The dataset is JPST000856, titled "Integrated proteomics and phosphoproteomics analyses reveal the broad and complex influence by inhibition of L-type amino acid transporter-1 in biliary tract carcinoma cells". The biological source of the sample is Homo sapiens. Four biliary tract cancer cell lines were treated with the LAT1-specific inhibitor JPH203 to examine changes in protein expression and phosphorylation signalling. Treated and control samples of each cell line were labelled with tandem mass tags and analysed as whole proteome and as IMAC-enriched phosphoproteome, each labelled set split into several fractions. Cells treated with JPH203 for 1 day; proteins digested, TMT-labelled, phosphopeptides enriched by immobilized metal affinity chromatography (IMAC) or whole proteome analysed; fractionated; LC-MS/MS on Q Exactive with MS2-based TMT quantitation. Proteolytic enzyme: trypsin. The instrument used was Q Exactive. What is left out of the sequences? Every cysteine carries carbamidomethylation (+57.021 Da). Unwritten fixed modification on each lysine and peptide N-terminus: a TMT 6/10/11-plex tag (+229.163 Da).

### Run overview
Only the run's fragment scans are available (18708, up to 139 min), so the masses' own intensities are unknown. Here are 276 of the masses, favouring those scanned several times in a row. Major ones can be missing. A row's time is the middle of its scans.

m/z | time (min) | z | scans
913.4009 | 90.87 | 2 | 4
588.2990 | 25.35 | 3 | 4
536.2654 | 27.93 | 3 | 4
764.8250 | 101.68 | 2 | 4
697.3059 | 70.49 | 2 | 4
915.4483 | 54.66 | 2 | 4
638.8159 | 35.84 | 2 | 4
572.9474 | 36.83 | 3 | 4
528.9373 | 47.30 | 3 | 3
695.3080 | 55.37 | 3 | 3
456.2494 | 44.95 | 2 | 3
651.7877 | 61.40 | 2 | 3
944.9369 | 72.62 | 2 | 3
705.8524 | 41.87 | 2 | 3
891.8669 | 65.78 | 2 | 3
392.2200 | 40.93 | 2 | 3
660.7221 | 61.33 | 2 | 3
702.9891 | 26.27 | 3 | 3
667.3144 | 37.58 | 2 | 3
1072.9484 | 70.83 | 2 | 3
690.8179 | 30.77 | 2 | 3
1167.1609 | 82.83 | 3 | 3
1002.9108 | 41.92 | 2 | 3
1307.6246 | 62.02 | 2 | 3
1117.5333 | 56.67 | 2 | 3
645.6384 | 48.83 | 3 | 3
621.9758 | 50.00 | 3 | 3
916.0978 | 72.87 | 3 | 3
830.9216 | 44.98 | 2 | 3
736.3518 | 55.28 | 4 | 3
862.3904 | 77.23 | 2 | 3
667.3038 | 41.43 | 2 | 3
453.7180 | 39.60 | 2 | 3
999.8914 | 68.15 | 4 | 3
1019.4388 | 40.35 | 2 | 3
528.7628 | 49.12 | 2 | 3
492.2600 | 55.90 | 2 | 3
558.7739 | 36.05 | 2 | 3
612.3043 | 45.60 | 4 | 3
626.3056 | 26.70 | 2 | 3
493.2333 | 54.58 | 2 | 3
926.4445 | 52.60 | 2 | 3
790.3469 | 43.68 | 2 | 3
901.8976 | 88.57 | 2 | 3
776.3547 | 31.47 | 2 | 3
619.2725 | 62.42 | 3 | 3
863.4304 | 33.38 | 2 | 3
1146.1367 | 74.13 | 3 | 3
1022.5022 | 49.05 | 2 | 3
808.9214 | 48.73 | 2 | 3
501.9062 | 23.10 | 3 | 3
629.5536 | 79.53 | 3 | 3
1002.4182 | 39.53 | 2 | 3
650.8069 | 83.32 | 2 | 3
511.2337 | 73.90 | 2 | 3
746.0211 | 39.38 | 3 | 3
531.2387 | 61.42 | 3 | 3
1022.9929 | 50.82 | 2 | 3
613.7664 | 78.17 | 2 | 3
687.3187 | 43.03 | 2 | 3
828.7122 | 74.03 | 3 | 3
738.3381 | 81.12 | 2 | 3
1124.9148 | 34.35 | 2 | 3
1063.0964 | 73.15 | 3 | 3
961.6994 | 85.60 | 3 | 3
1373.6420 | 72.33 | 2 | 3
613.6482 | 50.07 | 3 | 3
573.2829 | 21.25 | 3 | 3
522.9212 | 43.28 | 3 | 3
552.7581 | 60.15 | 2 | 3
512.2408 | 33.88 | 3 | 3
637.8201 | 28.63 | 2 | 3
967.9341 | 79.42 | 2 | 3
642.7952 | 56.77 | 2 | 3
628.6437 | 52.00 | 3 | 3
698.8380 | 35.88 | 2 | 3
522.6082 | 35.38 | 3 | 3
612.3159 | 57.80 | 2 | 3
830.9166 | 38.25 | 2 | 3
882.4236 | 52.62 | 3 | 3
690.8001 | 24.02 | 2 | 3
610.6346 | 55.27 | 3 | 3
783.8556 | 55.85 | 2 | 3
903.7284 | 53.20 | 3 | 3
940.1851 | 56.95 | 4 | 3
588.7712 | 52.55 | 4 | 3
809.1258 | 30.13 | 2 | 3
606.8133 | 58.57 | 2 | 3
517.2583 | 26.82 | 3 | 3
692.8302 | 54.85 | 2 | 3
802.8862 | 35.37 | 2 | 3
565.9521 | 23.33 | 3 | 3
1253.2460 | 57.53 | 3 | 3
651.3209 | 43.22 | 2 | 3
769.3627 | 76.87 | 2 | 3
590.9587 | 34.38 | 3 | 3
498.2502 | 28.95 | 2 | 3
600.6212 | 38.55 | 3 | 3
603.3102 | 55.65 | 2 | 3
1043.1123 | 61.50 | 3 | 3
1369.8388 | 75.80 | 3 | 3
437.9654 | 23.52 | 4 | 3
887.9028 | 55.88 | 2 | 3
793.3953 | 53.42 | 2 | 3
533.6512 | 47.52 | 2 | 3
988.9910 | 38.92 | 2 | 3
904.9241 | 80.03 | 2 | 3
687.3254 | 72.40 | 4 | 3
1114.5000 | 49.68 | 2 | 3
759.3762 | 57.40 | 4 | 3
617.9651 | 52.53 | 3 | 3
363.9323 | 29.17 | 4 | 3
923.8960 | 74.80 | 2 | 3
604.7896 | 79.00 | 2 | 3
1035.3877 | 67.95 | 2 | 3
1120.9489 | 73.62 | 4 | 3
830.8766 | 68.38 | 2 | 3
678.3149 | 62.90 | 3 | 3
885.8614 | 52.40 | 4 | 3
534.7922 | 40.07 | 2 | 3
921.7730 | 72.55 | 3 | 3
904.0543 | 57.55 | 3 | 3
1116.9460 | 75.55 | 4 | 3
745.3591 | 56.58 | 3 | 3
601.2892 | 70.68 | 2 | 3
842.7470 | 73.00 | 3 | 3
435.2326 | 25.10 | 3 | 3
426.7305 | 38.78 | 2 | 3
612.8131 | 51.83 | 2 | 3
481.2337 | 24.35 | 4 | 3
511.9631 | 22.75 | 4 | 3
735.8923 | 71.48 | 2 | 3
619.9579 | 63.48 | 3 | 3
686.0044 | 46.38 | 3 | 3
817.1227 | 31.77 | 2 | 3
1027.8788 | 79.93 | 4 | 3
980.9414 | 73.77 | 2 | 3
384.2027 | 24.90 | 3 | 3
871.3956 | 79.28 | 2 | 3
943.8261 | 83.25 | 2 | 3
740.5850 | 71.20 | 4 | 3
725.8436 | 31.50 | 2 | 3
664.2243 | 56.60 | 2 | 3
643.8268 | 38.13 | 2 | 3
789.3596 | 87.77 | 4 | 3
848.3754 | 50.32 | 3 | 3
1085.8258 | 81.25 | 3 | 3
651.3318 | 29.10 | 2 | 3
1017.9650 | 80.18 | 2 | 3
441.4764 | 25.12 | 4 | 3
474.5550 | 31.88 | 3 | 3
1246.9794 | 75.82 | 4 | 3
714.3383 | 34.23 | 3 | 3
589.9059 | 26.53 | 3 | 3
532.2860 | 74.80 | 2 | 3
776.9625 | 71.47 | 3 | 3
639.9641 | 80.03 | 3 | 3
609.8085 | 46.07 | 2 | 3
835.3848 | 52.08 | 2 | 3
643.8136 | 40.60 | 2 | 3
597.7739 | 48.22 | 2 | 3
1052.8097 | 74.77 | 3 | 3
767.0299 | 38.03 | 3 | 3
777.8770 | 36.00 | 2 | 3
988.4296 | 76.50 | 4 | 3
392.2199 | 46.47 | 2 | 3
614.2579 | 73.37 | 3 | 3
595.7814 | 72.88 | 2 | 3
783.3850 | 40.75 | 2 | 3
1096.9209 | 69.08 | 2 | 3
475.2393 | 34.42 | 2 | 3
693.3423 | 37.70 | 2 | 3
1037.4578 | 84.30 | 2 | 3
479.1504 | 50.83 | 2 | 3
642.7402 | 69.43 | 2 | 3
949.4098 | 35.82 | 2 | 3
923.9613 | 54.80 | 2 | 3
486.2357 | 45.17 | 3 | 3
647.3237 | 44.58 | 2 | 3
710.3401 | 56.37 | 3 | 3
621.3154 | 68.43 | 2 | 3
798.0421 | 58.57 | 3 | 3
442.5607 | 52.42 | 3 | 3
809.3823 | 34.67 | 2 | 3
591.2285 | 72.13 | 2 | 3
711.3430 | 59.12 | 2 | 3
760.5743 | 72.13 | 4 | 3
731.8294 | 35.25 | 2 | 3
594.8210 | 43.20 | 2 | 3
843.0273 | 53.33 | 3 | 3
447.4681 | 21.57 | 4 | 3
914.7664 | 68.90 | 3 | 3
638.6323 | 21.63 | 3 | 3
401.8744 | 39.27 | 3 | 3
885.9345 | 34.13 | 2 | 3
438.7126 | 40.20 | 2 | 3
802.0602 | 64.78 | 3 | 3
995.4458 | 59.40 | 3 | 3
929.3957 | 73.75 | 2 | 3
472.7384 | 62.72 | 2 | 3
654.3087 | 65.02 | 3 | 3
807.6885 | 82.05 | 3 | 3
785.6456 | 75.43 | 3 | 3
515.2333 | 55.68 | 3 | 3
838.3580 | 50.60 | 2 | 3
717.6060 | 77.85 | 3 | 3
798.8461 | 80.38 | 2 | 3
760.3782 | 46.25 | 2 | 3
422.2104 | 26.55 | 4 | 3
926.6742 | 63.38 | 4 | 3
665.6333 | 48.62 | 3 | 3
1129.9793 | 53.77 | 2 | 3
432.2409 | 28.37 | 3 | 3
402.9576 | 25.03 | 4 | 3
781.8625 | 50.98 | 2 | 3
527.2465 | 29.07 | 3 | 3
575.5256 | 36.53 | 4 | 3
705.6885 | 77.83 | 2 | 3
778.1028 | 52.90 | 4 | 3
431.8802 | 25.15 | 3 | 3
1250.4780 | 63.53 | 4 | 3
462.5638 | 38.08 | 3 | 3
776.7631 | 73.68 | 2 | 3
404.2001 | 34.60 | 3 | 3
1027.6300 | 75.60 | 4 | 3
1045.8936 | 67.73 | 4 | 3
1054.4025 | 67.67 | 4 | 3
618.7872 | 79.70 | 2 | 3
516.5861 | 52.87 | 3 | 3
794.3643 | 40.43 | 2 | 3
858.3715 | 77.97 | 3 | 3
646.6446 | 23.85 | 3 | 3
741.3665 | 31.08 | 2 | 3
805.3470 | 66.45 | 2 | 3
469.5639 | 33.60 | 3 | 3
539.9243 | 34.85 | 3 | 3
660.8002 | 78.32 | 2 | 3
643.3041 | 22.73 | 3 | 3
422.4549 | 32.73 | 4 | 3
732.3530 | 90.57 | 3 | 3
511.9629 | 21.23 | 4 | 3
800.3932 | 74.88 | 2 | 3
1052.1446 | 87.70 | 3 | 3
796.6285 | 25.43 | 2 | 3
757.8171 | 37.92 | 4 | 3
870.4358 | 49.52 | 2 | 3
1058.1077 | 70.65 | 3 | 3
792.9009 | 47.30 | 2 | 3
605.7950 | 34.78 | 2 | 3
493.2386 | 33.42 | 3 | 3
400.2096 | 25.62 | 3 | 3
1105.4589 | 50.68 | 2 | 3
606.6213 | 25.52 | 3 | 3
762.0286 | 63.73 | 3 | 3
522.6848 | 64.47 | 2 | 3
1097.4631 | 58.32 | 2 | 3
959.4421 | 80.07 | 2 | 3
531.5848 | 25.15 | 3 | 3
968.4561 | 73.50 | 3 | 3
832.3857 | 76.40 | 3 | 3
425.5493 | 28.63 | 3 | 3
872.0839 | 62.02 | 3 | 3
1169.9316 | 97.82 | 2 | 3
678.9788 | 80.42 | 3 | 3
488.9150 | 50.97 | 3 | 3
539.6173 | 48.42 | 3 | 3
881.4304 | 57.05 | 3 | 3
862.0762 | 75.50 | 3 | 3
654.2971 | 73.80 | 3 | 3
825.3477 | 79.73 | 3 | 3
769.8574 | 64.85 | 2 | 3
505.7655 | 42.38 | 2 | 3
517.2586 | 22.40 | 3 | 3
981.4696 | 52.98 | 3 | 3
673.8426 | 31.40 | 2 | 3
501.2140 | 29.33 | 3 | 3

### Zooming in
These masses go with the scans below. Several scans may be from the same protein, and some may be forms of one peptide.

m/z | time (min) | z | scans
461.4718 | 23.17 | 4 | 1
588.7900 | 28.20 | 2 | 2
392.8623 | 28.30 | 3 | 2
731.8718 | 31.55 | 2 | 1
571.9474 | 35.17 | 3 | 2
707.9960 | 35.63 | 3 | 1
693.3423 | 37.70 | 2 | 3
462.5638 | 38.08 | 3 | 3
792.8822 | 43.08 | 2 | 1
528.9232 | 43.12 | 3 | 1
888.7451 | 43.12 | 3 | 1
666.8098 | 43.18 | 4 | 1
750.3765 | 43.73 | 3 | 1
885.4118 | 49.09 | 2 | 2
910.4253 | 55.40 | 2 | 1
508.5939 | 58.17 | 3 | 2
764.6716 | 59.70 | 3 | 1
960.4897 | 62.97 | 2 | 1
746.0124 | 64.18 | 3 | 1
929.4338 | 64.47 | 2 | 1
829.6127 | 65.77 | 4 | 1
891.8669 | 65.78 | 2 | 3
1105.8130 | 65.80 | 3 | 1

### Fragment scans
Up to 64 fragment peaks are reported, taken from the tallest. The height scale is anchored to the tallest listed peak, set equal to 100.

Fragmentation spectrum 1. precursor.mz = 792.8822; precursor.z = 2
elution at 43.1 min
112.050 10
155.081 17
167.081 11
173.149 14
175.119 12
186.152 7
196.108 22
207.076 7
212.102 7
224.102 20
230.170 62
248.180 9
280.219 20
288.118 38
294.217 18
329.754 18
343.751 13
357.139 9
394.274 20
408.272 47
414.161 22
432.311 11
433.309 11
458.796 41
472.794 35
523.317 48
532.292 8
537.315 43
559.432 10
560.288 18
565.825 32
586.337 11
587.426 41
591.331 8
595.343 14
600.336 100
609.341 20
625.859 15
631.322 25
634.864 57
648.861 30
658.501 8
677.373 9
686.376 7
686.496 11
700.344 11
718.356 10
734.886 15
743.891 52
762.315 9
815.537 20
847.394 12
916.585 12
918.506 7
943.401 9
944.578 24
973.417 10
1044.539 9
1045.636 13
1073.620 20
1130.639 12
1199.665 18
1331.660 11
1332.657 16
Peak annotations: 230.170 is tag ion | 288.118 is y3 | 357.139 is y4-H3PO4 | 414.161 is y5-H3PO4 | 537.315 is b5²⁺ | 559.432 is a1 | 565.825 is b6²⁺ | 587.426 is b1 | 600.336 is b7-H3PO4²⁺ | 648.861 is b8-H3PO4²⁺ | 658.501 is a2 | 677.373 is b9-H3PO4²⁺ | 686.496 is b2 | 743.891 is precursor-H3PO4²⁺ | 815.537 is b3 | 916.585 is a4 | 944.578 is b4 | 1073.620 is b5 | 1130.639 is b6 | 1199.665 is b7-H3PO4
Potential peptides:
1. KVEEEGS(ph)PGD	0.99
Protein: Opioid growth factor receptor (OGFR, Q9NZT2)

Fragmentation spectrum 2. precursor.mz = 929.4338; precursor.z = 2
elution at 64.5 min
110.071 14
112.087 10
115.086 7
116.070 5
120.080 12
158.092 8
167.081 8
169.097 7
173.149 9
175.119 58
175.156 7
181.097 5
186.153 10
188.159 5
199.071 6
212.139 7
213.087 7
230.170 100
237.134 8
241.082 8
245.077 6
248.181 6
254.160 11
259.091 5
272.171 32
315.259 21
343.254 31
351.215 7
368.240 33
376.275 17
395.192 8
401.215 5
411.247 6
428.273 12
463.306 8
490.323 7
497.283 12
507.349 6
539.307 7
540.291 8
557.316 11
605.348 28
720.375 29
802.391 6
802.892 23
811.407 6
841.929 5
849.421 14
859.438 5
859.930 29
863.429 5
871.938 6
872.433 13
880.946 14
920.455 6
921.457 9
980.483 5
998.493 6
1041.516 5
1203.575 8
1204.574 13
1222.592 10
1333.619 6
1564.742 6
Peak annotations: 112.087 is imm R-NH3 | 120.080 is imm F | 158.092 is y1-NH3 | 175.119 is y1 | 230.170 is tag ion | 315.259 is a1 | 343.254 is b1 | 411.247 is y3-NH3 | 428.273 is y3 | 490.323 is b2 | 539.307 is y4-H2O | 540.291 is y4-NH3 | 557.316 is y4 | 605.348 is b3 | 720.375 is b4 | 849.421 is b5 | 920.455 is b6 | 1203.575 is b9-H3PO4
Potential peptides:
1. LFDDEAS(ph)VDEPRR	0.99
Protein: InaD-like protein (PATJ, Q8NI35)

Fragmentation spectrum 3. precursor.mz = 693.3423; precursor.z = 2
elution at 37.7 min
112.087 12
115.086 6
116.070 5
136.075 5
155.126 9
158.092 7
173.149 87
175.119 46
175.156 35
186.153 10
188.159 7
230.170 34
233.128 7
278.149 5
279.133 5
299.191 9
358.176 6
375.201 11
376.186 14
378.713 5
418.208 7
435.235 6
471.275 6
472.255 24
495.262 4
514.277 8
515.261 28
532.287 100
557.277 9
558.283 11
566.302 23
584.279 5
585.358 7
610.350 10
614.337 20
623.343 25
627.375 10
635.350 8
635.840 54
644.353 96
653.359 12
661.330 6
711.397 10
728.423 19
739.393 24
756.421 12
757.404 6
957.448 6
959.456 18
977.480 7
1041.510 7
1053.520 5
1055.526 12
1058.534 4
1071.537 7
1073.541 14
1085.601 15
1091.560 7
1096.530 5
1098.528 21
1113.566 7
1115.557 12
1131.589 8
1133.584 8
Peak annotations: 112.087 is imm R-NH3 | 136.075 is imm Y | 158.092 is y1-NH3 | 175.119 is y1 | 230.170 is tag ion | 358.176 is int. PPY | 378.713 is b5-H3PO4²⁺ | 418.208 is y3-NH3 | 435.235 is y3 | 471.275 is b3-H3PO4 | 495.262 is y8²⁺ | 514.277 is y4-H2O | 515.261 is y4-NH3 | 532.287 is y4 | 627.375 is b4-H3PO4 | 644.353 is precursor-H3PO4²⁺ | 661.330 is y5 | 756.421 is b5-H3PO4
Potential peptides:
1. S(ph)ATREPPYR	0.90
2. SAT(ph)REPPYR	0.05
Protein: Matrin-3 (MATR3, P43243)

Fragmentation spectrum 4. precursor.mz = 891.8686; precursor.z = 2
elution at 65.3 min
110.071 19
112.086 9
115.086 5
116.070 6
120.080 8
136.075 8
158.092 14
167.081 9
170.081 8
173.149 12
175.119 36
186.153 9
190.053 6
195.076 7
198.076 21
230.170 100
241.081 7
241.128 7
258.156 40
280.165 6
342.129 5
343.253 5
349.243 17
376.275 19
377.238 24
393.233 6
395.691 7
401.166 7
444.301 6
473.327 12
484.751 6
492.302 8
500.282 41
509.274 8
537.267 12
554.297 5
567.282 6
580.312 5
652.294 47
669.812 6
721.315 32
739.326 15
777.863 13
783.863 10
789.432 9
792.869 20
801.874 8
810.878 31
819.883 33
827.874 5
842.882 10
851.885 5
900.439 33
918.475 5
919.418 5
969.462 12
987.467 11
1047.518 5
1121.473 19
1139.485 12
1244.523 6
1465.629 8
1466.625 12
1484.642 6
Peak annotations: 112.086 is imm R-NH3 | 120.080 is imm F | 158.092 is y1-NH3 | 175.119 is y1 | 230.170 is tag ion | 258.156 is y2-CH4SO | 349.243 is a1 | 377.238 is b1 | 500.282 is y4-CH4SO | 509.274 is a2 | 537.267 is b2 | 652.294 is b3 | 721.315 is b4-H2O | 739.326 is b4 | 842.882 is precursor-H3PO4²⁺ | 919.418 is b6-H3PO4 | 1121.473 is b8-H3PO4
Potential peptides:
1. FCDSPT(ph)SDLEM(ox)R	0.50
2. FCDSPTS(ph)DLEM(ox)R	0.40
3. FCDS(ph)PTSDLEM(ox)R	0.05
Protein: Zinc finger protein 609 (ZNF609, O15014)

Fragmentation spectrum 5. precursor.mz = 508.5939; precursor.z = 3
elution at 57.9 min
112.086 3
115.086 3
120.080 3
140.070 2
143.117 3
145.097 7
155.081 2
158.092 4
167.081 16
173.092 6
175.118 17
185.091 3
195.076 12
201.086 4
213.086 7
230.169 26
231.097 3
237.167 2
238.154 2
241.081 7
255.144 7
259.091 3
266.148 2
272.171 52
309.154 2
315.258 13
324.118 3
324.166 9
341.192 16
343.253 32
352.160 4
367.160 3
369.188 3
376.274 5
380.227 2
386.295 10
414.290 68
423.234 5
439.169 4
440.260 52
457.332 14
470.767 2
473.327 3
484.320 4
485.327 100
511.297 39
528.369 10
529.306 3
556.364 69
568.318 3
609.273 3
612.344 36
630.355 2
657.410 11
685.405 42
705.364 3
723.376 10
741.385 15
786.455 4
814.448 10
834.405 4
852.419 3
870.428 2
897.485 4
Peak annotations: 112.086 is imm R-NH3 | 145.097 is int. TA-CO | 155.081 is int. TA-H2O | 158.092 is y1-NH3 | 173.092 is int. TA | 175.118 is y1 | 201.086 is int. AE | 213.086 is int. ET-H2O | 230.169 is tag ion | 231.097 is int. ET | 241.081 is int. EE-H2O | 255.144 is y2-NH3 | 259.091 is int. EE | 272.171 is y2 | 315.258 is a1 | 341.192 is y3-H3PO4 | 343.253 is b1 | 386.295 is a2 | 414.290 is b2 | 439.169 is y3 | 440.260 is y4-H3PO4 | 457.332 is a3 | 485.327 is b3 | 511.297 is y5-H3PO4 | 528.369 is a4 | 556.364 is b4 | 609.273 is y5 | 612.344 is y6-H3PO4 | 657.410 is a5 | 685.405 is b5 | 741.385 is y7-H3PO4 | 786.455 is a6 | 814.448 is b6 | 870.428 is y8-H3PO4 | 897.485 is b7-H2O
Potential peptides:
1. LAAAEETAVS(ph)PR	0.99
Protein: Protein PAXX (PAXX, Q9BUH6)

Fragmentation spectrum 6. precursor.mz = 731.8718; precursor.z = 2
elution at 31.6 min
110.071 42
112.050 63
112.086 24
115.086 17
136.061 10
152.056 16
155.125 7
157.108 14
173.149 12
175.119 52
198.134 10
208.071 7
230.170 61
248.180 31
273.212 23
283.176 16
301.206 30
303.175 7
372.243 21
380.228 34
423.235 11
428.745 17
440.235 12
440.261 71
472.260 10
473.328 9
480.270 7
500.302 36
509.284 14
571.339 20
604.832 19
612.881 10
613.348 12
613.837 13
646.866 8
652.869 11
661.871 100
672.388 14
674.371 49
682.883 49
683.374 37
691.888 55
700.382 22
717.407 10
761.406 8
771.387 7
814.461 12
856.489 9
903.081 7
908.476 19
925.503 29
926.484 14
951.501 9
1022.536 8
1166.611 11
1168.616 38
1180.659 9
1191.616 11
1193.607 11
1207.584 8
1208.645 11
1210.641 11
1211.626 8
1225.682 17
Peak annotations: 112.086 is imm R-NH3 | 157.108 is y1-H2O | 175.119 is y1 | 230.170 is tag ion | 273.212 is a1 | 301.206 is b1 | 372.243 is b2 | 423.235 is y4-NH3 | 428.745 is b6²⁺ | 440.261 is y4 | 500.302 is b3 | 509.284 is y5-H3PO4 | 571.339 is b4 | 672.388 is a5 | 682.883 is precursor-H3PO4²⁺ | 700.382 is b5 | 856.489 is b6 | 925.503 is b7-H3PO4
Potential peptides:
1. AAQAERS(ph)PPAR	0.99
Protein: Zinc finger protein 445 (ZNF445, P59923)

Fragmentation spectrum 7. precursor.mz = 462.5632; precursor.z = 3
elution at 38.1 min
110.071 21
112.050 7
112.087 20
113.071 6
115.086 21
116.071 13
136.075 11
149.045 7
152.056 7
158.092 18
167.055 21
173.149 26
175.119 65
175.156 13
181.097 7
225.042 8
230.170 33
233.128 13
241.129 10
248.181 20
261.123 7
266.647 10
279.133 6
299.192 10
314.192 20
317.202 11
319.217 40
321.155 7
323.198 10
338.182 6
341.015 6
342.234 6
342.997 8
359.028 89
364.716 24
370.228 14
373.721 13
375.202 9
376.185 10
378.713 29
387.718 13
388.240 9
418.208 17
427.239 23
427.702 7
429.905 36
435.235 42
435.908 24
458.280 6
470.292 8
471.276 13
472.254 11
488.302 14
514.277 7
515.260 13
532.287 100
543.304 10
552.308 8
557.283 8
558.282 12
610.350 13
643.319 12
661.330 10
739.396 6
The same neutral mass as scan 3, at another charge and at about the same time. A modification may sit on another residue here, which would move the fragments between the two sites. Recurring here: scan 3's y1, y3, y4 and y5.
Peak annotations: 112.087 is imm R-NH3 | 136.075 is imm Y | 158.092 is y1-NH3 | 175.119 is y1 | 230.170 is tag ion | 233.128 is int. PY-CO | 261.123 is int. PY | 266.647 is y4²⁺ | 314.192 is b4-H3PO4²⁺ | 317.202 is b1 | 321.155 is y2-NH3 | 338.182 is y2 | 370.228 is b2-H2O | 378.713 is b5-H3PO4²⁺ | 388.240 is b2 | 418.208 is y3-NH3 | 427.239 is b6-H3PO4²⁺ | 427.702 is b5²⁺ | 429.905 is precursor-H3PO4³⁺ | 435.235 is y3 | 471.276 is b3-H3PO4 | 514.277 is y4-H2O | 515.260 is y4-NH3 | 532.287 is y4 | 643.319 is y5-H2O | 661.330 is y5
Potential peptides:
1. SAT(ph)REPPYR	0.95
Protein: Matrin-3 (MATR3, P43243)

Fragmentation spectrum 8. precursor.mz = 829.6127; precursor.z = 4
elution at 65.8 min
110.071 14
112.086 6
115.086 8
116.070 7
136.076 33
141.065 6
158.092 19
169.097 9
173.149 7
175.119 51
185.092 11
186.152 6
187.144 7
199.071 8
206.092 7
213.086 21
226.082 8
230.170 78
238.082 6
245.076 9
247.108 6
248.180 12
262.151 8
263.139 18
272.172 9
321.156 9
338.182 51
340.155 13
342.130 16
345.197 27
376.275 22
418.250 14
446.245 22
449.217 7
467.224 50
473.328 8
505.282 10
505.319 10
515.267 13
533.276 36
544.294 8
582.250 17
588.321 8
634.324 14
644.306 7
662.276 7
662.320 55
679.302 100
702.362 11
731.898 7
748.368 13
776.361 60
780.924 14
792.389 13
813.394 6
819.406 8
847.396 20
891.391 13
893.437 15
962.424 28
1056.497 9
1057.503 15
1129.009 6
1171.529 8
Peak annotations: 112.086 is imm R-NH3 | 136.076 is imm Y | 158.092 is y1-NH3 | 175.119 is y1 | 185.092 is int. PD-CO | 213.086 is int. PD | 230.170 is tag ion | 245.076 is int. DE | 321.156 is y2-NH3 | 338.182 is y2 | 340.155 is y5²⁺ | 342.130 is int. PDE | 345.197 is b1 | 418.250 is a2 | 446.245 is b2 | 449.217 is y3-H2O | 467.224 is y3 | 505.282 is a3 | 515.267 is b3-H2O | 533.276 is b3 | 582.250 is y4 | 588.321 is int. KDD | 634.324 is a4 | 644.306 is b4-H2O | 662.276 is y5-NH3 | 662.320 is b4 | 679.302 is y5 | 702.362 is int. NKDD | 748.368 is a5 | 776.361 is b5 | 792.389 is y6 | 819.406 is a6 | 847.396 is b6 | 893.437 is y7 | 962.424 is b7 | 1056.497 is y8 | 1171.529 is y9
Potential peptides:
1. DTSENADGQS(ph)DENKDDYTIPDEYR	0.99
Protein: Matrin-3 (MATR3, P43243)

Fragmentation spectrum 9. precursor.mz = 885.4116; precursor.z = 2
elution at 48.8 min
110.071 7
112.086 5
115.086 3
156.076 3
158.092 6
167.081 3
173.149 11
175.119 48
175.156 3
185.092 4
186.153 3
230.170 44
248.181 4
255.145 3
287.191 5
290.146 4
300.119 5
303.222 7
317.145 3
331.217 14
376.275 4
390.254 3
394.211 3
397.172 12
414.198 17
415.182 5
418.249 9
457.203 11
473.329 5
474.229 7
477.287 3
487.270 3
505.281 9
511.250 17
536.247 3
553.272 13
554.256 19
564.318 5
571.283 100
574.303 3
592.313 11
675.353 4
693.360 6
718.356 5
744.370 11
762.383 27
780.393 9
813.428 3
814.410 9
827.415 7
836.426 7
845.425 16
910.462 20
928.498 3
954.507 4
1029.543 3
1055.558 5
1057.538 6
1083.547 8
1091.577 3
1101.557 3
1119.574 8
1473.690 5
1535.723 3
Peak annotations: 112.086 is imm R-NH3 | 158.092 is y1-NH3 | 167.081 is int. PS-H2O | 175.119 is y1 | 185.092 is int. PS | 230.170 is tag ion | 290.146 is y2 | 300.119 is int. PSD | 303.222 is a1 | 331.217 is b1 | 390.254 is a2 | 397.172 is int. PPSD | 418.249 is b2 | 457.203 is y4-NH3 | 474.229 is y4 | 477.287 is a3 | 487.270 is b3-H2O | 505.281 is b3 | 553.272 is y5-H2O | 554.256 is y5-NH3 | 564.318 is a4 | 571.283 is y5 | 574.303 is b4-H2O | 592.313 is b4 | 675.353 is b5-H2O | 693.360 is b5 | 762.383 is b6-H3PO4 | 836.426 is precursor-H3PO4²⁺ | 910.462 is y8 | 1101.557 is b9-H3PO4
Potential peptides:
1. TSSSTS(ph)PLEPPSDR	0.98
Protein: InaD-like protein (PATJ, Q8NI35)

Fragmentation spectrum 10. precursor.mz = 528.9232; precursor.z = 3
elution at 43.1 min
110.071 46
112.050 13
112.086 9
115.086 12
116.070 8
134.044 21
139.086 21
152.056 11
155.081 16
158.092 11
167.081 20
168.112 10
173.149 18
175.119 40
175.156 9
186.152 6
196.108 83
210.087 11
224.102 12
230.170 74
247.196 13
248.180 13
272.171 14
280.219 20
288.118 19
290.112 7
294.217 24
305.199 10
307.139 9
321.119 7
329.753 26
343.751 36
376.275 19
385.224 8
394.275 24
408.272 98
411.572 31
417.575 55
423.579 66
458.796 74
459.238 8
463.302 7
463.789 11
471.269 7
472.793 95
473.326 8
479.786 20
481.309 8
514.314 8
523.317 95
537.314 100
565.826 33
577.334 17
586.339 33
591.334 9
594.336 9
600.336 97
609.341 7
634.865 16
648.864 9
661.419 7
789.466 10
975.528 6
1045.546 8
Same neutral mass as scan 1, in a different charge state and at about the same time. The peaks in common include scan 1's b5²⁺, b6²⁺ and y3.
Peak annotations: 134.044 is y1 | 230.170 is tag ion | 288.118 is y3 | 294.217 is b1²⁺ | 343.751 is b2²⁺ | 408.272 is b3²⁺ | 463.789 is b4-H2O²⁺ | 472.793 is b4²⁺ | 537.314 is b5²⁺ | 565.826 is b6²⁺ | 600.336 is b7-H3PO4²⁺ | 648.864 is b8-H3PO4²⁺
Potential peptides:
1. KVEEEGS(ph)PGD	0.99
Protein: Opioid growth factor receptor (OGFR, Q9NZT2)

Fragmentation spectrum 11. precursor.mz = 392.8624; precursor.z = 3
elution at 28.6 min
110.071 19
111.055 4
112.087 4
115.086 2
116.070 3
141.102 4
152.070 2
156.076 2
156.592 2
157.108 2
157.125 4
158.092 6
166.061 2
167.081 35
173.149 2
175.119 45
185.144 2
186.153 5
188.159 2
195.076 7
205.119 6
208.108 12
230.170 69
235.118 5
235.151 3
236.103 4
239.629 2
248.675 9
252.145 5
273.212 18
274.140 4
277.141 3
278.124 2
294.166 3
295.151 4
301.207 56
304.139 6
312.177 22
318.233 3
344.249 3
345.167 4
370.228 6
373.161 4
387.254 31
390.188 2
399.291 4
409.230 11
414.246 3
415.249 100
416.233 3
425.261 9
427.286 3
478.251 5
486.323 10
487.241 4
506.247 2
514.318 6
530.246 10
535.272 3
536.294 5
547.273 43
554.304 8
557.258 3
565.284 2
Peak annotations: 110.071 is imm H | 112.087 is imm R-NH3 | 156.592 is y2²⁺ | 157.108 is y1-H2O | 158.092 is y1-NH3 | 175.119 is y1 | 205.119 is y3²⁺ | 230.170 is tag ion | 235.118 is int. PH | 239.629 is y4-H3PO4²⁺ | 273.212 is a1 | 294.166 is y2-H2O | 295.151 is y2-NH3 | 301.207 is b1 | 312.177 is y2 | 387.254 is a2 | 409.230 is y3 | 415.249 is b2 | 478.251 is y4-H3PO4 | 486.323 is a3 | 514.318 is b3 | 565.284 is y5-H3PO4
Potential peptides:
1. ANVSS(ph)PHR	0.95
Protein: Proteasome inhibitor PI31 subunit (PSMF1, Q92530)

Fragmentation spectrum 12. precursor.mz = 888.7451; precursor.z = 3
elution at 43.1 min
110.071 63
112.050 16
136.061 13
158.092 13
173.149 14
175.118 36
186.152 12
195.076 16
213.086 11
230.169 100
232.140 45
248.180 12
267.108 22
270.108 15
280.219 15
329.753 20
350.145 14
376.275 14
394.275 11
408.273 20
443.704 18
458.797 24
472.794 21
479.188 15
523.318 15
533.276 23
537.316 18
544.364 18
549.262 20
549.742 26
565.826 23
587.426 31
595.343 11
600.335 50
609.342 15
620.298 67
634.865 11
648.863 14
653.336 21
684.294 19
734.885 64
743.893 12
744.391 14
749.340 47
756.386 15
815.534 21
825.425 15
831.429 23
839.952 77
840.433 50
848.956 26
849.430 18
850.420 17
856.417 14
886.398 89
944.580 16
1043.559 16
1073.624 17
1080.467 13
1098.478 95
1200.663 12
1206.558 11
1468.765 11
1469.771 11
Peak annotations: 110.071 is imm H | 158.092 is y1-NH3 | 175.118 is y1 | 230.169 is tag ion | 232.140 is y2 | 270.108 is int. PGD | 350.145 is int. PDH | 408.273 is b3²⁺ | 472.794 is b4²⁺ | 479.188 is int. PDHE | 537.316 is b5²⁺ | 565.826 is b6²⁺ | 587.426 is b1 | 600.335 is b7-H3PO4²⁺ | 648.863 is b8-H3PO4²⁺ | 734.885 is b10-H3PO4²⁺ | 815.534 is b3 | 944.580 is b4 | 1073.624 is b5 | 1080.467 is y10-NH3 | 1468.765 is b10-H3PO4 | 1469.771 is b10-H3PO4 M+1
Potential peptides:
1. KVEEEGS(ph)PGDPDHEASTQGR selected as M+1	0.85
Protein: Opioid growth factor receptor (OGFR, Q9NZT2)

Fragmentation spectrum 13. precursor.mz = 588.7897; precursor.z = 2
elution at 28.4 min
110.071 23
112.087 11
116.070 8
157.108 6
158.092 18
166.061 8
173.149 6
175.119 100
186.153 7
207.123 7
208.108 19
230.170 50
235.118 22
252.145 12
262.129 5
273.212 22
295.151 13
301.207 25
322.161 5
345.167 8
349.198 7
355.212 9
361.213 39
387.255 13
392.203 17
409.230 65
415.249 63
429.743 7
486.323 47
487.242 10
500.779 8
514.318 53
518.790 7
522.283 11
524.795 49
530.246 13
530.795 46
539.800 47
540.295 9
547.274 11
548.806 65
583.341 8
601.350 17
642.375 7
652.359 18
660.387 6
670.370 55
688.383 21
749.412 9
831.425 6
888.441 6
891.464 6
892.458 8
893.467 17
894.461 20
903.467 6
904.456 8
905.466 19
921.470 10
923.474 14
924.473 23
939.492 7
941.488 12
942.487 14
Same neutral mass as scan 11, at another charge and at about the same time. Recurring here: that scan's b1, b2, b3, y1 and y3.
Peak annotations: 110.071 is imm H | 112.087 is imm R-NH3 | 157.108 is y1-H2O | 158.092 is y1-NH3 | 175.119 is y1 | 207.123 is int. PH-CO | 230.170 is tag ion | 235.118 is int. PH | 273.212 is a1 | 295.151 is y2-NH3 | 301.207 is b1 | 387.255 is a2 | 392.203 is y3-NH3 | 409.230 is y3 | 415.249 is b2 | 486.323 is a3 | 514.318 is b3 | 539.800 is precursor-H3PO4²⁺ | 583.341 is b4-H2O | 601.350 is b4 | 670.370 is b5-H3PO4
Potential peptides:
1. ANVSS(ph)PHR	0.98
Protein: Proteasome inhibitor PI31 subunit (PSMF1, Q92530)

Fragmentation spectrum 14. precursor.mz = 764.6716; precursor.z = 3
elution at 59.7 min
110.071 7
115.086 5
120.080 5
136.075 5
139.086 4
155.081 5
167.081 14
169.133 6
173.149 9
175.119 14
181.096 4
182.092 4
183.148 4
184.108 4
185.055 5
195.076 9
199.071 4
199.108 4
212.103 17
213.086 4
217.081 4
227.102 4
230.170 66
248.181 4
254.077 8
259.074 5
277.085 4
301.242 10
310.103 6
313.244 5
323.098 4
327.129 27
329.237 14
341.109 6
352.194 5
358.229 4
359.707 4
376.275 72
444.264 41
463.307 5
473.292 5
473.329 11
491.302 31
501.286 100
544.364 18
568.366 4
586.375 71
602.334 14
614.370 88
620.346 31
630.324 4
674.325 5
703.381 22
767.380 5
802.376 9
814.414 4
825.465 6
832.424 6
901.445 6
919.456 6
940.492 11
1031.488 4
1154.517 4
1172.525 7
Peak annotations: 184.108 is int. PN-CO | 199.071 is int. SE-H2O | 212.103 is int. PN | 217.081 is int. SE | 230.170 is tag ion | 259.074 is int. EM(ox)-H2O | 277.085 is int. EM(ox) | 301.242 is a1 | 327.129 is int. PND | 329.237 is b1 | 376.275 is y1 | 444.264 is b2 | 473.292 is a3 | 491.302 is y2 | 501.286 is b3 | 586.375 is a4 | 602.334 is y3-H2O | 614.370 is b4 | 620.346 is y3 | 703.381 is y4-CH4SO | 767.380 is y4 | 825.465 is b6 | 832.424 is y5-CH4SO | 919.456 is y6-CH4SO | 940.492 is b7
Potential peptides:
1. VDGIPNDS(ph)SDSEM(ox)EDK	0.40
2. VDGIPNDSS(ph)DSEM(ox)EDK	0.30
3. VDGIPNDSSDS(ph)EM(ox)EDK	0.25
Protein: 3'-5' RNA helicase YTHDC2 (YTHDC2, Q9H6S0)

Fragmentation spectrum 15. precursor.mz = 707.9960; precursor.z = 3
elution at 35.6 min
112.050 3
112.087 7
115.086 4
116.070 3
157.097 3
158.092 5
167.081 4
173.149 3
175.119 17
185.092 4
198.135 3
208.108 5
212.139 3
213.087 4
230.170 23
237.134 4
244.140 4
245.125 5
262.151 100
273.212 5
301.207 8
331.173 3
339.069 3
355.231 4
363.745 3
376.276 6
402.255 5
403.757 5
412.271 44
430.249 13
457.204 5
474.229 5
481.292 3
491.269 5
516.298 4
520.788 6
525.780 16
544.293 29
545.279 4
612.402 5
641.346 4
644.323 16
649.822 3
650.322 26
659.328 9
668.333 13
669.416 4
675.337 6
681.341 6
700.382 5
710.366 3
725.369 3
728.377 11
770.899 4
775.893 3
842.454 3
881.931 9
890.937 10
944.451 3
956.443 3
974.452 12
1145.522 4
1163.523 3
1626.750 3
Peak annotations: 112.087 is imm R-NH3 | 157.097 is int. PS-CO | 158.092 is y1-NH3 | 167.081 is int. PS-H2O | 175.119 is y1 | 185.092 is int. PS | 213.087 is int. PN(deam) | 230.170 is tag ion | 244.140 is y2-H2O | 245.125 is y2-NH3 | 262.151 is y2 | 273.212 is a1 | 301.207 is b1 | 402.255 is a2 | 430.249 is b2 | 457.204 is y4-NH3 | 474.229 is y4 | 491.269 is b7²⁺ | 516.298 is a3 | 525.780 is b8-H2O²⁺ | 544.293 is b3 | 641.346 is b4 | 675.337 is precursor-H3PO4³⁺ | 700.382 is a5 | 710.366 is b5-H2O | 725.369 is b12-H2O²⁺ | 728.377 is b5 | 775.893 is b13-H3PO4²⁺ | 881.931 is b15-H3PO4²⁺ | 956.443 is y9-H3PO4
Potential peptides:
1. AENPSPRSPSSQT(ph)PN(deam)SR	0.90
Protein: Denticleless protein homolog (DTL, Q9NZJ0)

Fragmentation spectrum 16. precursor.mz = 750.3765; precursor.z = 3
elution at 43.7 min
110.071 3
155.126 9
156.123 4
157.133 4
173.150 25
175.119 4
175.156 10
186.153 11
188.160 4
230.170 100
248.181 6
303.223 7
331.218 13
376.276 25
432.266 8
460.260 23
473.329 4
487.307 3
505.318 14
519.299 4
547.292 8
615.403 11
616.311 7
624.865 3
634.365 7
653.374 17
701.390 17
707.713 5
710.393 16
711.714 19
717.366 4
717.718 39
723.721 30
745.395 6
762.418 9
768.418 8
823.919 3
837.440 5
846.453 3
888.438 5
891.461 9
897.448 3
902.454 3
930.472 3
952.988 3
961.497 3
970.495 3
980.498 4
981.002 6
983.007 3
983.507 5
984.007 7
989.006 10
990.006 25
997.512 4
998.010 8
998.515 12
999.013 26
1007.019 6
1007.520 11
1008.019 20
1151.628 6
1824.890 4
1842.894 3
Peak annotations: 230.170 is tag ion | 303.223 is a1 | 331.218 is b1 | 376.276 is y1 | 432.266 is a2 | 460.260 is b2 | 487.307 is y2-H2O | 505.318 is y2 | 519.299 is a3 | 547.292 is b3 | 616.311 is b4-H3PO4 | 624.865 is y6²⁺ | 634.365 is y3 | 653.374 is y7²⁺ | 717.366 is b5-H3PO4 | 717.718 is precursor-H3PO4³⁺ | 745.395 is y4-NH3 | 762.418 is y4 | 768.418 is y9²⁺ | 823.919 is b11-H3PO4²⁺ | 846.453 is y11-H3PO4²⁺ | 888.438 is b12-H3PO4²⁺ | 891.461 is y5
Potential peptides:
1. TESS(ph)TEGKEQEEK	0.95
Protein: Matrin-3 (MATR3, P43243)

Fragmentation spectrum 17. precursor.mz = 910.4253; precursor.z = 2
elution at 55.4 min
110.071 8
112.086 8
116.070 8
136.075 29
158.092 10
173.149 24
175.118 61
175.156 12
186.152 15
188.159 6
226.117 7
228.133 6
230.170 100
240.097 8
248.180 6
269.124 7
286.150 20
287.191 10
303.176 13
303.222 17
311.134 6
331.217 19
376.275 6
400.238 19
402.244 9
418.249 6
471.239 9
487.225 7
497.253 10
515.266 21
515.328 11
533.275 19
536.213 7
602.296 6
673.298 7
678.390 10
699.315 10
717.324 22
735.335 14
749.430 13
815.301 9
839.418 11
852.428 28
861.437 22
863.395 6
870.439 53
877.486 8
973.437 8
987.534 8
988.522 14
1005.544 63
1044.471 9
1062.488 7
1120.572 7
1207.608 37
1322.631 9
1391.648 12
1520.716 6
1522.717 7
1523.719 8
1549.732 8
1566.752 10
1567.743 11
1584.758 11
Peak annotations: 112.086 is imm R-NH3 | 136.075 is imm Y | 158.092 is y1-NH3 | 175.118 is y1 | 228.133 is int. VQ | 230.170 is tag ion | 286.150 is y2-NH3 | 303.176 is y2 | 303.222 is a1 | 331.217 is b1 | 400.238 is b2-H3PO4 | 402.244 is y3 | 515.266 is b3-H3PO4 | 515.328 is y4 | 602.296 is b4-H3PO4 | 678.390 is y5 | 717.324 is b5-H3PO4 | 749.430 is y6 | 815.301 is b5 | 861.437 is precursor-H3PO4²⁺ | 877.486 is y7 | 973.437 is b7-H3PO4 | 988.522 is y8-NH3 | 1005.544 is y8 | 1044.471 is b8-H3PO4 | 1120.572 is y9 | 1207.608 is y10 | 1322.631 is y11 | 1391.648 is y12-H3PO4
Potential peptides:
1. TS(ph)DSDQQAYLVQR	0.60
2. TSDS(ph)DQQAYLVQR	0.40
Protein: Optineurin (OPTN, Q96CV9)

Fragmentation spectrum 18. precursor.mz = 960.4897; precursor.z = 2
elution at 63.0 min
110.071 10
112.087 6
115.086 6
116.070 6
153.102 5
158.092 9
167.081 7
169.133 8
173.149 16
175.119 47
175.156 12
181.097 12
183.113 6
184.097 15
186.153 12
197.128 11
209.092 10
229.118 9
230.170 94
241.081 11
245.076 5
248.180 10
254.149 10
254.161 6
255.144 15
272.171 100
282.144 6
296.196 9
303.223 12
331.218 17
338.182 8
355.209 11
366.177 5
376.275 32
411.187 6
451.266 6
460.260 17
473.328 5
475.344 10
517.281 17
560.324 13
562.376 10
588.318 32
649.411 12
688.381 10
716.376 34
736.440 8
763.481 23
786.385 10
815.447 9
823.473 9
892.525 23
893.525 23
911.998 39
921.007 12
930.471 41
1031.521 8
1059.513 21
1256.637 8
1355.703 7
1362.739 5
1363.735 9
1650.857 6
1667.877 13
Peak annotations: 112.087 is imm R-NH3 | 158.092 is y1-NH3 | 169.133 is int. PV-CO | 175.119 is y1 | 197.128 is int. PV | 230.170 is tag ion | 245.076 is int. DE | 254.161 is y2-H2O | 255.144 is y2-NH3 | 272.171 is y2 | 296.196 is int. PVV | 303.223 is a1 | 331.218 is b1 | 355.209 is y3-H3PO4 | 460.260 is b2 | 517.281 is b3 | 560.324 is a4 | 588.318 is b4 | 688.381 is a5 | 716.376 is b5 | 763.481 is y7-H3PO4 | 815.447 is b6 | 892.525 is y8-H3PO4 | 893.525 is y8-H3PO4 M+1 | 930.471 is b7 | 1031.521 is a8 | 1059.513 is b8 | 1362.739 is y13-H3PO4
Potential peptides:
1. TEGAQVDEPVVIT(ph)PR	0.99
Protein: Beta/gamma crystallin domain-containing protein 1 (CRYBG1, Q9Y4K1)

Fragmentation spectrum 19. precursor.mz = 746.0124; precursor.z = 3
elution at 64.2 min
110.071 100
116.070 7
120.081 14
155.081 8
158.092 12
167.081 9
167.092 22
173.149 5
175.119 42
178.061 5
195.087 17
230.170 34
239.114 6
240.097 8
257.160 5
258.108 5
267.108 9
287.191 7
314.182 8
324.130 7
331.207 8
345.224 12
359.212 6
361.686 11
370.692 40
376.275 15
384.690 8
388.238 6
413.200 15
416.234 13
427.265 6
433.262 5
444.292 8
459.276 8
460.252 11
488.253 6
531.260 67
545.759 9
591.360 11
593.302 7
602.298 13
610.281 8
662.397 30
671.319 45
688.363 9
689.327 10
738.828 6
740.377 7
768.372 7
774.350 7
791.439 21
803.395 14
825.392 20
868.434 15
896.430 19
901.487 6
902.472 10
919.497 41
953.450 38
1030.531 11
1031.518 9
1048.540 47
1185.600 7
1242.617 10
Peak annotations: 110.071 is imm H | 120.081 is imm F | 155.081 is int. PG | 158.092 is y1-NH3 | 167.092 is int. GH-CO | 175.119 is y1 | 195.087 is int. GH | 230.170 is tag ion | 239.114 is int. HE-CO | 240.097 is int. EQ-H2O | 257.160 is y2-NH3 | 258.108 is int. EQ | 267.108 is int. HE | 287.191 is b1 | 314.182 is y3-NH3 | 324.130 is int. GHE | 331.207 is y3 | 388.238 is a2 | 416.234 is b2 | 427.265 is y4-NH3 | 444.292 is y4 | 460.252 is y8²⁺ | 531.260 is b3 | 545.759 is b10-H3PO4²⁺ | 591.360 is y5 | 593.302 is y10²⁺ | 602.298 is b4 | 610.281 is b11-H3PO4²⁺ | 662.397 is y6 | 671.319 is b5-H3PO4 | 738.828 is b13-H3PO4²⁺ | 768.372 is b6-H3PO4 | 774.350 is b14-H3PO4²⁺ | 791.439 is y7 | 825.392 is b7-H3PO4 | 896.430 is b8-H3PO4 | 901.487 is y8-H2O | 902.472 is y8-NH3 | 919.497 is y8 | 953.450 is b9-H3PO4 | 1030.531 is y9-H2O | 1031.518 is y9-NH3 | 1048.540 is y9 | 1185.600 is y10 | 1242.617 is y11
Potential peptides:
1. GEDAS(ph)PGAGHEQEAFLGVR	0.99
Protein: Beta/gamma crystallin domain-containing protein 1 (CRYBG1, Q9Y4K1)

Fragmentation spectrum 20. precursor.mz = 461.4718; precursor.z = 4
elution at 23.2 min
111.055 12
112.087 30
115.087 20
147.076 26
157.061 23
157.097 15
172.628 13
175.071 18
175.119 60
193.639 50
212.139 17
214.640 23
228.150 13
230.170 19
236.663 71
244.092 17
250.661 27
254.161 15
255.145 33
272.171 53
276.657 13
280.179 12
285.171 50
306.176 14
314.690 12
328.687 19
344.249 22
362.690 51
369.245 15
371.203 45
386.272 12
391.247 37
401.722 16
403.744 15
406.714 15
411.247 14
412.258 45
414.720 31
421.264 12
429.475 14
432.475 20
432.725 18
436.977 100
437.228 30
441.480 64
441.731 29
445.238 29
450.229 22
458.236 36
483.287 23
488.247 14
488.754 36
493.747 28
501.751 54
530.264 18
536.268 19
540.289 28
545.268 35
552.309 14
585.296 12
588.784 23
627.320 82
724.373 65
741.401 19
Peak annotations: 112.087 is imm R-NH3 | 147.076 is int. SS-CO | 157.061 is int. SS-H2O | 175.071 is int. SS | 175.119 is y1 | 193.639 is b1²⁺ | 214.640 is y3²⁺ | 230.170 is tag ion | 250.661 is b2²⁺ | 254.161 is y2-H2O | 255.145 is y2-NH3 | 272.171 is y2 | 285.171 is b3-H3PO4²⁺ | 328.687 is b4-H3PO4²⁺ | 362.690 is y6-NH3²⁺ | 371.203 is y6²⁺ | 386.272 is b1 | 411.247 is y3-NH3 | 414.720 is y7²⁺ | 436.977 is precursor-H3PO4⁴⁺ | 437.228 is precursor-H3PO4⁴⁺ M+1 | 458.236 is y8²⁺ | 483.287 is b2-NH3 | 501.751 is y9²⁺ | 536.268 is y10-H2O²⁺ | 540.289 is y4-NH3 | 545.268 is y10²⁺ | 588.784 is y11²⁺ | 627.320 is y5-NH3 | 724.373 is y6-NH3 | 741.401 is y6
Potential peptides:
1. RNS(ph)SSSSSPSERPR	0.90
2. RNSS(ph)SSSSPSERPR	0.05
Protein: Echinoderm microtubule-associated protein-like 3 (EML3, Q32P44)

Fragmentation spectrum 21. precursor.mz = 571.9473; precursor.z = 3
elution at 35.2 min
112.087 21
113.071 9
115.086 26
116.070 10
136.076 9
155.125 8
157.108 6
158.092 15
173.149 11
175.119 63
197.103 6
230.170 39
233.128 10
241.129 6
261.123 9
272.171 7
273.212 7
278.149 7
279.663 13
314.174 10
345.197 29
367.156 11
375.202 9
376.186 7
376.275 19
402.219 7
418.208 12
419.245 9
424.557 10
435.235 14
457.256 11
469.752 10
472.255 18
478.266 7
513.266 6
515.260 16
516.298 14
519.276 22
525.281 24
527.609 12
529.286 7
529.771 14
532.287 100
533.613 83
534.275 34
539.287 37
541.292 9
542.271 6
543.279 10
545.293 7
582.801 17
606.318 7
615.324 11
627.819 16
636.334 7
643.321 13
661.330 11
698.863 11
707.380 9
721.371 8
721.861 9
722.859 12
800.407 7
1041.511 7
Compared with scan 3, this peptide measures about 328.15 Da heavier. The peaks in common include scan 3's y1, y3, y4 and y5.
Peak annotations: 112.087 is imm R-NH3 | 136.076 is imm Y | 157.108 is y1-H2O | 158.092 is y1-NH3 | 175.119 is y1 | 230.170 is tag ion | 279.663 is b3²⁺ | 314.174 is b4-H3PO4²⁺ | 345.197 is b1 | 402.219 is b2 | 418.208 is y3-NH3 | 435.235 is y3 | 478.266 is b7-H3PO4²⁺ | 515.260 is y4-NH3 | 529.771 is y9-H3PO4²⁺ | 532.287 is y4 | 539.287 is precursor-H3PO4³⁺ | 541.292 is b3-NH3 | 636.334 is y11-H3PO4²⁺ | 643.321 is y5-H2O | 661.330 is y5 | 721.371 is b11-H3PO4²⁺ | 800.407 is y6-NH3
Potential peptides:
1. DGRS(ph)ATREPPYR	0.85
2. DGRSAT(ph)REPPYR	0.10
Protein: Matrin-3 (MATR3, P43243)

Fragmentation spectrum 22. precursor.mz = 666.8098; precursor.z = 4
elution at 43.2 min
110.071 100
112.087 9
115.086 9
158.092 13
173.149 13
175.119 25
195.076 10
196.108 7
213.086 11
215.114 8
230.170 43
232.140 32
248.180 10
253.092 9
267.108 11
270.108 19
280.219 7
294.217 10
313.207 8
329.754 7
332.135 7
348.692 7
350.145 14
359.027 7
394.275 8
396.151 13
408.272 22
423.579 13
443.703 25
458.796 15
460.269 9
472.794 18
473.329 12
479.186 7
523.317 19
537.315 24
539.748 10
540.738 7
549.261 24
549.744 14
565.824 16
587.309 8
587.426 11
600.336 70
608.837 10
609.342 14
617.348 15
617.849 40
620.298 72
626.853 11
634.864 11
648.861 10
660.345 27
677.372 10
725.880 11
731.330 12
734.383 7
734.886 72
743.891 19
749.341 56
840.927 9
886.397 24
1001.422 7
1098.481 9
Peak annotations: 110.071 is imm H | 112.087 is imm R-NH3 | 158.092 is y1-NH3 | 175.119 is y1 | 213.086 is int. DP | 215.114 is y2-NH3 | 230.170 is tag ion | 232.140 is y2 | 253.092 is int. DH | 267.108 is int. HE | 270.108 is int. PGD | 294.217 is b1²⁺ | 350.145 is int. PDH | 408.272 is b3²⁺ | 472.794 is b4²⁺ | 479.186 is int. PDHE | 537.315 is b5²⁺ | 540.738 is y10-NH3²⁺ | 565.824 is b6²⁺ | 587.426 is b1 | 600.336 is b7-H3PO4²⁺ | 648.861 is b8-H3PO4²⁺ | 677.372 is b9-H3PO4²⁺ | 731.330 is y7-NH3 | 734.886 is b10-H3PO4²⁺ | 840.927 is b12-H3PO4²⁺
Potential peptides:
1. KVEEEGS(ph)PGDPDHEASTQGR selected as M+1	0.80
Protein: Opioid growth factor receptor (OGFR, Q9NZT2), if the peptide is right

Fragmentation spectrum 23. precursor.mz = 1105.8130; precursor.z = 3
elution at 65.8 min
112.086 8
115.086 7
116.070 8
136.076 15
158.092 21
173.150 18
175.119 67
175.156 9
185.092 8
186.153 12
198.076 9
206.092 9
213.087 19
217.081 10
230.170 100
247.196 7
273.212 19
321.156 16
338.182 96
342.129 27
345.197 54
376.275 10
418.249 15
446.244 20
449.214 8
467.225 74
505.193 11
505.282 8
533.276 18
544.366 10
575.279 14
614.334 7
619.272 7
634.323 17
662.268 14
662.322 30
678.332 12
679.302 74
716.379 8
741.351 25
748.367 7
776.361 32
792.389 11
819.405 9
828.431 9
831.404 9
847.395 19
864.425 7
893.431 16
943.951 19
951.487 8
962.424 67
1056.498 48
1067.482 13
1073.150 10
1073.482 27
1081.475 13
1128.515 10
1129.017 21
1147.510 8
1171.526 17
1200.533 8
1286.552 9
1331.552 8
The same neutral mass as scan 8, at another charge and at about the same time. Shared peaks include that scan's y1, y2, y3, y5, y6, y7, y8 and y9.
Peak annotations: 112.086 is imm R-NH3 | 136.076 is imm Y | 158.092 is y1-NH3 | 175.119 is y1 | 185.092 is int. PD-CO | 213.087 is int. PD | 217.081 is int. SE | 230.170 is tag ion | 321.156 is y2-NH3 | 338.182 is y2 | 342.129 is int. PDE | 345.197 is b1 | 418.249 is a2 | 446.244 is b2 | 449.214 is y3-H2O | 467.225 is y3 | 505.193 is int. PDEY | 505.282 is a3 | 533.276 is b3 | 634.323 is a4 | 662.322 is b4 | 679.302 is y5 | 716.379 is int. DENK | 748.367 is a5 | 776.361 is b5 | 792.389 is y6 | 819.405 is a6 | 847.395 is b6 | 893.431 is y7 | 943.951 is y13²⁺ | 962.424 is b7 | 1056.498 is y8 | 1073.150 is precursor-H3PO4³⁺ | 1073.482 is precursor-H3PO4³⁺ M+1 | 1081.475 is b16-H3PO4²⁺ | 1128.515 is y17-H3PO4²⁺ | 1129.017 is y17-H3PO4²⁺ M+1 | 1147.510 is b9 | 1171.526 is y9 | 1286.552 is y10 | 1331.552 is b11-H3PO4
Potential peptides:
1. DTSENADGQS(ph)DENKDDYTIPDEYR	0.99
Protein: Matrin-3 (MATR3, P43243)

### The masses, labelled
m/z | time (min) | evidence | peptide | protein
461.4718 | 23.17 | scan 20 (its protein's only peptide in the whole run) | RNS(ph)SSSSSPSERPR (site uncertain) | EML3 (rests on one peptide)
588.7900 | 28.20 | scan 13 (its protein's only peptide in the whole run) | ANVSS(ph)PHR | PSMF1 (rests on one peptide)
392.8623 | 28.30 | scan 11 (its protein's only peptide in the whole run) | ANVSS(ph)PHR | PSMF1 (rests on one peptide)
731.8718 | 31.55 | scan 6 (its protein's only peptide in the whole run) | AAQAERS(ph)PPAR | ZNF445 (rests on one peptide)
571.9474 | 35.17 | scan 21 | DGRS(ph)ATREPPYR (site uncertain) | MATR3
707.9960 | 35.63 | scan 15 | AENPSPRSPSSQT(ph)PN(deam)SR | DTL
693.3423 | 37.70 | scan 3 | S(ph)ATREPPYR (site uncertain) | MATR3
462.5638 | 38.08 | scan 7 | SAT(ph)REPPYR | MATR3
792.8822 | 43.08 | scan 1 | KVEEEGS(ph)PGD | OGFR
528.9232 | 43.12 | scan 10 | KVEEEGS(ph)PGD | OGFR
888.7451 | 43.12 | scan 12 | KVEEEGS(ph)PGDPDHEASTQGR selected as M+1 | OGFR
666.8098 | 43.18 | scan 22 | KVEEEGS(ph)PGDPDHEASTQGR selected as M+1 (uncertain) | OGFR, if the peptide is right
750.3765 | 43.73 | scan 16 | TESS(ph)TEGKEQEEK | MATR3
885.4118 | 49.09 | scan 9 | TSSSTS(ph)PLEPPSDR | PATJ
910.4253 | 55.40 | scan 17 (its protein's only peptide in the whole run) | TS(ph)DSDQQAYLVQR (site uncertain) | OPTN (rests on one peptide)
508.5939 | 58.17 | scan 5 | LAAAEETAVS(ph)PR | PAXX
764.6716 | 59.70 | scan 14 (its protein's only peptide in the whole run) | VDGIPNDS(ph)SDSEM(ox)EDK (site uncertain) | YTHDC2 (rests on one peptide)
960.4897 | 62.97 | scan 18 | TEGAQVDEPVVIT(ph)PR | CRYBG1
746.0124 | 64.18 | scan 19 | GEDAS(ph)PGAGHEQEAFLGVR | CRYBG1
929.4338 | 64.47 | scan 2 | LFDDEAS(ph)VDEPRR | PATJ
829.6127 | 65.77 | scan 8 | DTSENADGQS(ph)DENKDDYTIPDEYR | MATR3
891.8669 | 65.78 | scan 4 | FCDSPT(ph)SDLEM(ox)R (site uncertain) | ZNF609
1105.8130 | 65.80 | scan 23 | DTSENADGQS(ph)DENKDDYTIPDEYR | MATR3

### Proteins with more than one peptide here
- Scans 1, 10 and 12: 2 peptides of Opioid growth factor receptor (OGFR, Q9NZT2). These scans cover residues 309-328 of its 677 residues. Scan 22 may belong here too.
- Scans 2 and 9: 2 peptides of InaD-like protein (PATJ, Q8NI35). These scans cover residues 454-467 and 639-651 of its 1801 residues.
- Scans 3, 7, 8, 16, 21 and 23: 4 peptides of Matrin-3 (MATR3, P43243). These scans cover residues 161-172, 618-630 and 757-780 of its 847 residues.
- Scans 18 and 19: 2 peptides of Beta/gamma crystallin domain-containing protein 1 (CRYBG1, Q9Y4K1). These scans cover residues 276-294 and 385-399 of its 2131 residues.